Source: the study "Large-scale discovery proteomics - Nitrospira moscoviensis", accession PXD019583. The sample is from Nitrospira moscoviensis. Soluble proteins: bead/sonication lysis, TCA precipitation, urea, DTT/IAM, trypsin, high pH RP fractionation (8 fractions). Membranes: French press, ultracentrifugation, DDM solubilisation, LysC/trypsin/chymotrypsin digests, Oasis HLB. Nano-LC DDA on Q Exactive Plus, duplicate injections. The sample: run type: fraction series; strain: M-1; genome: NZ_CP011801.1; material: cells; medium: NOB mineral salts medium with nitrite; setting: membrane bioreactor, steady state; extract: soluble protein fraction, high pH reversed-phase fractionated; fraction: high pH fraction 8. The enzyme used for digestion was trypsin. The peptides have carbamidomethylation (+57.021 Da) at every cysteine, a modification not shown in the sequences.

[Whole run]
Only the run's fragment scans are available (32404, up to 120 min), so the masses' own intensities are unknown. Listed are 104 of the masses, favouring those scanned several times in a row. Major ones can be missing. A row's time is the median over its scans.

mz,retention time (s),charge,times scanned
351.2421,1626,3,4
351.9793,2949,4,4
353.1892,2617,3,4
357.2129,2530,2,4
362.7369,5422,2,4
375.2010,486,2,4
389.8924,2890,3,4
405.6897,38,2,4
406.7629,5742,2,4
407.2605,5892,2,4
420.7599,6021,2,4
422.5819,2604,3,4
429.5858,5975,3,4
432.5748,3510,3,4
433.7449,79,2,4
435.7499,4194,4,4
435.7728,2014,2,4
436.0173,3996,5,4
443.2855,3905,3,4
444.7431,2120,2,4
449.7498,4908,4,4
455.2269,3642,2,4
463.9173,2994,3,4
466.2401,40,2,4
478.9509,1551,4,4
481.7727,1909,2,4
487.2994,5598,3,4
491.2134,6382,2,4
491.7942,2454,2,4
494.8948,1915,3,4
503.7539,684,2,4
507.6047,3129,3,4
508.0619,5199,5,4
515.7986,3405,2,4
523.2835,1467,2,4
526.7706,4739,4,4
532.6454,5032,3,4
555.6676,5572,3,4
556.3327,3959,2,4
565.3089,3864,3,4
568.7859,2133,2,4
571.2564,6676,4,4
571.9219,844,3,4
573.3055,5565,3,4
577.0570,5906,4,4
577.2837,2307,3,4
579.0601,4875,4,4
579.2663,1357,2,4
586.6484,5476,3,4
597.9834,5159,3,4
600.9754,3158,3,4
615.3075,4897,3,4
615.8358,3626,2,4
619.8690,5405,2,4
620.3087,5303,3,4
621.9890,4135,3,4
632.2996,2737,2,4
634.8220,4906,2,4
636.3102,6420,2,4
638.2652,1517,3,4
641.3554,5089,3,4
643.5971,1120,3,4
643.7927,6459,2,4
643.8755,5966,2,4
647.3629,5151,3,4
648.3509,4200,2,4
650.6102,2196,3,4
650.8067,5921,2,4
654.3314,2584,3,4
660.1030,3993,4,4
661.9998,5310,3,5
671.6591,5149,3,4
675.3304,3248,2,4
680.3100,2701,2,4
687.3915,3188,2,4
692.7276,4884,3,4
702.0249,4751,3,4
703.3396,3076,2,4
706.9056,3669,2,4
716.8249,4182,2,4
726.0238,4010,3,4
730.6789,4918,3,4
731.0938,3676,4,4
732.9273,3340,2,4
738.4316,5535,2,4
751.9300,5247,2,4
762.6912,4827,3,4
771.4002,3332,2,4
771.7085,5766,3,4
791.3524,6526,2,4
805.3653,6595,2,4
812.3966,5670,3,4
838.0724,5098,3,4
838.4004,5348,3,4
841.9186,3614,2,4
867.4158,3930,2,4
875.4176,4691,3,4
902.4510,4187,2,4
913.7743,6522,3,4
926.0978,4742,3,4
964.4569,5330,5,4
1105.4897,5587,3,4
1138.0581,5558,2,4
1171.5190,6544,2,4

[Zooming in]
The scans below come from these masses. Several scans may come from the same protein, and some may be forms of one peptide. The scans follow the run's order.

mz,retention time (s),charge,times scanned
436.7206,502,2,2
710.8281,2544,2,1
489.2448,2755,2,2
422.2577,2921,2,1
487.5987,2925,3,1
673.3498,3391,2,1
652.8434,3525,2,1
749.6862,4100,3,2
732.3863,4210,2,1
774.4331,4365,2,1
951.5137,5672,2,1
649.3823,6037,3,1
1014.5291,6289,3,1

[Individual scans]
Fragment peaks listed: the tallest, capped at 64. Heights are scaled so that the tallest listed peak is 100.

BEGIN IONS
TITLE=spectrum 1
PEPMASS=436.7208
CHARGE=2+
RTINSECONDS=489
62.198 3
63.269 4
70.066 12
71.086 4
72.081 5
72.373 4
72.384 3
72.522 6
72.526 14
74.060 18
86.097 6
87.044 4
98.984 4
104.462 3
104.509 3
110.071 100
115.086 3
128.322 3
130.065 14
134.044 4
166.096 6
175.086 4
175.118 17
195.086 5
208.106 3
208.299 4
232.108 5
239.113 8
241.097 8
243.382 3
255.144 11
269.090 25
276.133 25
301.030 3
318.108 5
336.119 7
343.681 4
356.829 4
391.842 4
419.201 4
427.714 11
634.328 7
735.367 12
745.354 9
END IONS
Peak assignments:
y1 +R	175.118
y6	634.328
y7 +T	735.367
b2 +HT	239.113
y2-NH3	255.144
precursor-H2O(2+)	427.714
imm P	70.066
imm T	74.060
imm H	110.071
Candidate: HTGTGFPR (prob. 90%)
Source protein: Squalene--hopene cyclase (shc, A0A0K2G895)

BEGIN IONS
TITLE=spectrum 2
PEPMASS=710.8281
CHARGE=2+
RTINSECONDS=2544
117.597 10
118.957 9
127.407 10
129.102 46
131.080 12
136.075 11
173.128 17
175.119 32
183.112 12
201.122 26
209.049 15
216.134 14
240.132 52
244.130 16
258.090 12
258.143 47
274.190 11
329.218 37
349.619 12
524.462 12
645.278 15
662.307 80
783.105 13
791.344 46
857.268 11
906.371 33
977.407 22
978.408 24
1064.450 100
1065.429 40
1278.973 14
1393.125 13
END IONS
Peak assignments:
y1 +R	175.119
y2 +V	274.190
y5 +PCM	662.307
y6 +E	791.344
y7 +D	906.371
y8 +A	977.407
y9 +S	1064.450
b2 +LS	201.122
b3 +G	258.143
y5-NH3	645.278
b2-H2O	183.112
b3-H2O	240.132
a2	173.128
internal SGV	244.130
internal PC	258.090
y8 iso1	978.408
Candidate: LSGVSADEPCMVR (prob. 99%)
Source protein: Squalene--hopene cyclase (shc, A0A0K2G895)

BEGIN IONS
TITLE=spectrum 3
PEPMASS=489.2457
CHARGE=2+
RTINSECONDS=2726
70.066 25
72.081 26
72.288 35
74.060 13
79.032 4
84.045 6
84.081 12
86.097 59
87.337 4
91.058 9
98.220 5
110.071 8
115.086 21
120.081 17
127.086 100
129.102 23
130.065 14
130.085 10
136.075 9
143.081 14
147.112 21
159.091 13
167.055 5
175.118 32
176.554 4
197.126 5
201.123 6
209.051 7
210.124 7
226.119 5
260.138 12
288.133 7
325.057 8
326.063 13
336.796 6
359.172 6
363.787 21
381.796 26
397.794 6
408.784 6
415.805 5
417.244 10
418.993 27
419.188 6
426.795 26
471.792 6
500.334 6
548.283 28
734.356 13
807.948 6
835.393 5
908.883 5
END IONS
Peak assignments:
y1 +R	175.118
y3 +LE	417.244
y4 +M	548.283
y5 +W	734.356
b2 +AA	143.081
y5-NH3(2+)	359.172
b3-H2O	226.119
a2	115.086
imm T	74.060
imm E-H2O	84.045
imm L/I	86.097
imm W	159.091
Candidate: AATWMLER (prob. 99%)
Source protein: Squalene--hopene cyclase (shc, A0A0K2G895)

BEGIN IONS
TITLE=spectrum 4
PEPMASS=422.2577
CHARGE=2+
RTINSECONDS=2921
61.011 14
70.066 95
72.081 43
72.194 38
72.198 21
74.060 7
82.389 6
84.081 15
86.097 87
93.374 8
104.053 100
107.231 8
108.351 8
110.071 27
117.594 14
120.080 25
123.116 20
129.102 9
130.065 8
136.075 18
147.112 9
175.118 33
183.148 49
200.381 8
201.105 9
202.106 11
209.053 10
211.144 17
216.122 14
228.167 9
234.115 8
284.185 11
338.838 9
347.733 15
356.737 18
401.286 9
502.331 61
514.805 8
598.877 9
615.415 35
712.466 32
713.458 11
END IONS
Peak assignments:
y1 +R	175.118
y3 +IL	401.286
y4 +T	502.331
y5 +L	615.415
y6 +P	712.466
y6(2+)	356.737
y6-H2O(2+)	347.733
a2	201.105
internal PL-CO	183.148
internal PL	211.144
imm P	70.066
imm T	74.060
imm L/I	86.097
imm M	104.053
Candidate: MPLTILR (prob. 99%)
Source protein: Squalene--hopene cyclase (shc, A0A0K2G895)

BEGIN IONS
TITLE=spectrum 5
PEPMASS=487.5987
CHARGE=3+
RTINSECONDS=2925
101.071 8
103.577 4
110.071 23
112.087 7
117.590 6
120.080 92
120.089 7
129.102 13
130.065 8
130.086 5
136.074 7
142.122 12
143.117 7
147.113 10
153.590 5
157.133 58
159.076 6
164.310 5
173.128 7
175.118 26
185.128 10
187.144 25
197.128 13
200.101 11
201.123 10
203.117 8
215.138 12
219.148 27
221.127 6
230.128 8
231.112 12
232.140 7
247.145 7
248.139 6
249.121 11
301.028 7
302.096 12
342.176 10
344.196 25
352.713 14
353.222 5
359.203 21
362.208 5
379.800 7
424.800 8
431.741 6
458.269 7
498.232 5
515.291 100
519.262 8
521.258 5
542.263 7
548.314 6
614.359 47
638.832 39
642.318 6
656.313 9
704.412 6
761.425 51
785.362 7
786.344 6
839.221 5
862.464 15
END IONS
Peak assignments:
y1 +R	175.118
y5	704.412
y5(2+)	352.713
y7(2+) +SA	431.741
y11(2+)	638.832
b2 +AI	185.128
y5-NH3(2+)	344.196
a2	157.133
internal GED	302.096
imm R-NH3	112.087
imm Y	136.074
Candidate: AIGEDLSAPYIRR (prob. 90%)
Source protein: Squalene--hopene cyclase (shc, A0A0K2G895)

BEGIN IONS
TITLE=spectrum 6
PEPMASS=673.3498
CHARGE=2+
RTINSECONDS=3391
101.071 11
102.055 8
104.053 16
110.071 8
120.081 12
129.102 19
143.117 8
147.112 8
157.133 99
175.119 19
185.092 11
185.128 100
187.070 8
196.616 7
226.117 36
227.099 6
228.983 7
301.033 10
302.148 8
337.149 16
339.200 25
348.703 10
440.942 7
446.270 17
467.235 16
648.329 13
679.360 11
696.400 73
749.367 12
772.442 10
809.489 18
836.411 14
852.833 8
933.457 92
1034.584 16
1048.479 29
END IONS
Peak assignments:
y1 +R	175.119
y4 +LTG	446.270
y6 +SD	648.329
y7 +T	749.367
y8 +S	836.411
y9 +P	933.457
y9(2+)	467.235
y10 +D	1048.479
b2 +AL	185.128
a2	157.133
internal PS	185.092
Candidate: ALLDPSTSDLTGR (prob. 99%)
Source protein: Squalene--hopene cyclase (shc, A0A0K2G895)

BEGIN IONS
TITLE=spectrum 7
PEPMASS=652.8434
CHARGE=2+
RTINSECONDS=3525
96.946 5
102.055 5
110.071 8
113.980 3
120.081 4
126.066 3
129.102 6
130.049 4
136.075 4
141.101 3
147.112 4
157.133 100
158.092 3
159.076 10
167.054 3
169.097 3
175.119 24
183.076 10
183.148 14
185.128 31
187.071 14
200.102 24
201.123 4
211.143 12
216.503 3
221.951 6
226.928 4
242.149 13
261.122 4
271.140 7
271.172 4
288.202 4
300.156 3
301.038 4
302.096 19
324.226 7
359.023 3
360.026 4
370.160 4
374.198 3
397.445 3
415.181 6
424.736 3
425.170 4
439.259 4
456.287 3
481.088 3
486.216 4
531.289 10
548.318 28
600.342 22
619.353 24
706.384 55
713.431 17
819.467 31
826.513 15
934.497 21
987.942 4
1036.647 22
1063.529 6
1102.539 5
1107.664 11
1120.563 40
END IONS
Against scan 5, the neutral mass is about 156.10 Da lighter. Recurring here: scan 5's b2 and y1. Moved by the same mass: that scan's y5 to 548.318 (y4 here).
Peak assignments:
y1 +R	175.119
y2 +I	288.202
y4 +PY	548.318
y5 +A	619.353
y6 +S	706.384
y7 +L	819.467
y8 +D	934.497
y9 +E	1063.529
y10 +G	1120.563
b2 +AI	185.128
b3 +G	242.149
b5 +ED	486.216
y1-NH3	158.092
y2-NH3	271.172
y4-NH3	531.289
y10-H2O	1102.539
a2	157.133
internal AP-CO	141.101
internal SA	159.076
internal AP	169.097
internal GE	187.071
internal LS	201.123
internal PY	261.122
internal IGE	300.156
internal GED	302.096
internal IGED	415.181
imm E	102.055
imm Y	136.075
Candidate: AIGEDLSAPYIR (prob. 99%)
Source protein: Squalene--hopene cyclase (shc, A0A0K2G895)

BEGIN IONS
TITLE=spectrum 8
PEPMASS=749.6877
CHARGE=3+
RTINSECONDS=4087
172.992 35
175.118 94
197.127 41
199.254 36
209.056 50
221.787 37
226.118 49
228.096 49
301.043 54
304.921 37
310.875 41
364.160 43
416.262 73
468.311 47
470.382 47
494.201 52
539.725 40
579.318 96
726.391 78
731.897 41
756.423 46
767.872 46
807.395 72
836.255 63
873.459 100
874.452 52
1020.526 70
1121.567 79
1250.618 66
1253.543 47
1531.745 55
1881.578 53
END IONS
Peak assignments: none made
Candidate: no peptide assigned

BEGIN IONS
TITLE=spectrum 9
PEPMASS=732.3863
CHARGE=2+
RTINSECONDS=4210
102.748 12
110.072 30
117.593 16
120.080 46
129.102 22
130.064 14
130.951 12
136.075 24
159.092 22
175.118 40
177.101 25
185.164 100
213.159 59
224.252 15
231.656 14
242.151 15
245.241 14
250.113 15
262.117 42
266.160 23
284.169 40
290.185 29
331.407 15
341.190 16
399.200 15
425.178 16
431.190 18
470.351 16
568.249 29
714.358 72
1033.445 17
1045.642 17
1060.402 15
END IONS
Peak assignments:
y2 +HK	284.169
y3 +D	399.200
y6 +PFA	714.358
b2 +IV	213.159
y1-H2O	129.102
y2-H2O	266.160
a2	185.164
internal FN	262.117
internal PFAD	431.190
internal PFADH	568.249
imm H	110.072
imm F	120.080
imm Y	136.075
Candidate: IVFNYIPFADHK (prob. 90%)
Source protein: Squalene--hopene cyclase (shc, A0A0K2G895)

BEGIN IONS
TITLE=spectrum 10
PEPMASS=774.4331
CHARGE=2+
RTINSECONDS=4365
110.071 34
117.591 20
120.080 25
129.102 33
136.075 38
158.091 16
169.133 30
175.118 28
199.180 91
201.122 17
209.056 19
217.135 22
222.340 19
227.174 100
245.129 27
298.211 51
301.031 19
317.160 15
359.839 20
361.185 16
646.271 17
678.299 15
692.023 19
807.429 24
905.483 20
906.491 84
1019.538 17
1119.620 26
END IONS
Peak assignments:
y7	807.429
y8 +V	906.491
y11 +GGV	1119.620
b2 +IL	227.174
b3 +A	298.211
y1-H2O	129.102
a2	199.180
internal NVF	361.185
imm F	120.080
Candidate: ILAMGGVVQANVFTK (prob. 90%)
Source protein: Squalene--hopene cyclase (shc, A0A0K2G895)

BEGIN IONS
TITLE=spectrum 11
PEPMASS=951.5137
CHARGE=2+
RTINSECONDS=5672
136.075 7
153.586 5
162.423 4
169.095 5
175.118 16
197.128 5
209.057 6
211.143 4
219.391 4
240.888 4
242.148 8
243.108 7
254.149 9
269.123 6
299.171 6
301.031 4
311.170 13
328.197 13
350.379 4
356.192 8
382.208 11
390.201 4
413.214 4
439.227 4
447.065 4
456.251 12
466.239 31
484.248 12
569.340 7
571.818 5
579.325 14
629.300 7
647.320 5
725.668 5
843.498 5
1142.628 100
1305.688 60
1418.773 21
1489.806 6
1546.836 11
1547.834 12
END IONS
Peak assignments:
y1 +R	175.118
y8	843.498
y11 +PAM	1142.628
y11(2+)	571.818
y12 +Y	1305.688
y13 +I	1418.773
y14 +A	1489.806
y15 +G	1546.836
b4	243.108
b5 +L	356.192
b6 +G	413.214
b7 +A	484.248
b7-H2O	466.239
b8-H2O	579.325
a5	328.197
a7	456.251
internal PA	169.095
internal LGA	242.148
internal AGGL	299.171
imm Y	136.075
y15 iso1	1547.834
Candidate: GAGGLGAIYPAMANSIVALR (prob. 90%)
Source protein: Squalene--hopene cyclase (shc, A0A0K2G895)

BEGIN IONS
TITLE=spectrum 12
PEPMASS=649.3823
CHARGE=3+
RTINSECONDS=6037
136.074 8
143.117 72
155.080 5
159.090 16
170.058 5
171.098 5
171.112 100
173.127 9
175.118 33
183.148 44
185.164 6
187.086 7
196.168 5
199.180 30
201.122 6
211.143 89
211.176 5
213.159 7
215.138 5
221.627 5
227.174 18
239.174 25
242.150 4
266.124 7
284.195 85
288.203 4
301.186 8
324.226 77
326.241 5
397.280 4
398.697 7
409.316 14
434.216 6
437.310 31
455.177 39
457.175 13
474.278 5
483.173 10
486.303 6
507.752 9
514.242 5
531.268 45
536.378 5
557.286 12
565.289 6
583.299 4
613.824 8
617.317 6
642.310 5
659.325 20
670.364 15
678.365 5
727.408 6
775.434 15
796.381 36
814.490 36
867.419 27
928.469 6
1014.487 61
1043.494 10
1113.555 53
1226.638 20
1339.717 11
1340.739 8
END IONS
Peak assignments:
y1 +R	175.118
y3 +VC	434.216
y4 +P	531.268
y5 +Q	659.325
y6 +H	796.381
y6(2+)	398.697
y7 +A	867.419
y8 +F	1014.487
y8(2+)	507.752
y9 +V	1113.555
y9(2+)	557.286
y10 +I	1226.638
y10(2+)	613.824
y11 +L	1339.717
y11(2+)	670.364
y13(2+) +PL	775.434
b2 +AV	171.112
b3 +L	284.195
b4 +I	397.280
y4-NH3	514.242
a2	143.117
internal IP-CO	183.148
internal VL-CO	185.164
internal LI-CO	199.180
internal IP	211.143
internal VL	213.159
internal LI	227.174
internal HQ	266.124
internal LIP	324.226
internal VLI	326.241
internal LIPL	437.310
internal PLLIV	536.378
Candidate: AVLIPLLIVFAHQPVCR (prob. 99%)
Source protein: Squalene--hopene cyclase (shc, A0A0K2G895)

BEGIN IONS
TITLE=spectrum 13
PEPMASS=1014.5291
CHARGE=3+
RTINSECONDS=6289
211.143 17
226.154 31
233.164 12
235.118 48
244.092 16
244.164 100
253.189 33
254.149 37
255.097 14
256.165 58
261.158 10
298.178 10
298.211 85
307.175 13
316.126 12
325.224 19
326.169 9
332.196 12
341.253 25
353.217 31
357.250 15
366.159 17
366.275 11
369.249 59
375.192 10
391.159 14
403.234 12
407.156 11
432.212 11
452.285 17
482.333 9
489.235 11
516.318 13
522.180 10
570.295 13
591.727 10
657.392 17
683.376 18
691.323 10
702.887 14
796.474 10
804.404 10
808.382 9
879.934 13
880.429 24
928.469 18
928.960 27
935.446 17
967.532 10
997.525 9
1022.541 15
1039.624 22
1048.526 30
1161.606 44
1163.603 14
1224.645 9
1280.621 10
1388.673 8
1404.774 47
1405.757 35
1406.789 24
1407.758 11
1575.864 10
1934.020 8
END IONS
Peak assignments:
y2 +PK	244.164
y3 +L	357.250
y9	1039.624
y12 +PHM	1404.774
y12(2+)	702.887
b3 +IAL	298.211
b4 +A	369.249
b5 +L	482.333
b16(2+)	935.446
y2-H2O	226.154
a4	341.253
internal ALA	256.165
internal PVE	326.169
internal ALF	332.196
internal PHM	366.159
internal FDQ	391.159
internal DQY	407.156
internal DQYD	522.180
internal PVELM	570.295
internal PVELML	683.376
internal PHMPVE	691.323
Candidate: IALALFDQYDWEGIPHMPVELMLLPK selected as M+2 (prob. 90%)
Source protein: Squalene--hopene cyclase (shc, A0A0K2G895)

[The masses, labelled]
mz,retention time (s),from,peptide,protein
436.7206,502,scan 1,HTGTGFPR,shc
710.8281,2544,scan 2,LSGVSADEPCMVR,shc
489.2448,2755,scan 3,AATWMLER,shc
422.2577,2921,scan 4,MPLTILR,shc
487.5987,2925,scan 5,AIGEDLSAPYIRR,shc
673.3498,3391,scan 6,ALLDPSTSDLTGR,shc
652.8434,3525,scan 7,AIGEDLSAPYIR,shc
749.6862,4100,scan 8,unlabelled,-
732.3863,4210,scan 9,IVFNYIPFADHK,shc
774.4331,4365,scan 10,ILAMGGVVQANVFTK,shc
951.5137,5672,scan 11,GAGGLGAIYPAMANSIVALR,shc
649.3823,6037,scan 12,AVLIPLLIVFAHQPVCR,shc
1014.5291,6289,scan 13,IALALFDQYDWEGIPHMPVELMLLPK selected as M+2,shc

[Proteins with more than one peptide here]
- Scans 1, 2, 3, 4, 5, 6, 7, 9, 10, 11, 12 and 13: 12 peptides of Squalene--hopene cyclase (shc, A0A0K2G895). These scans cover residues 156-168, 173-213, 228-244, 296-302, 309-316, 319-338, 500-524, 579-591 and 669-676 of its 725 residues.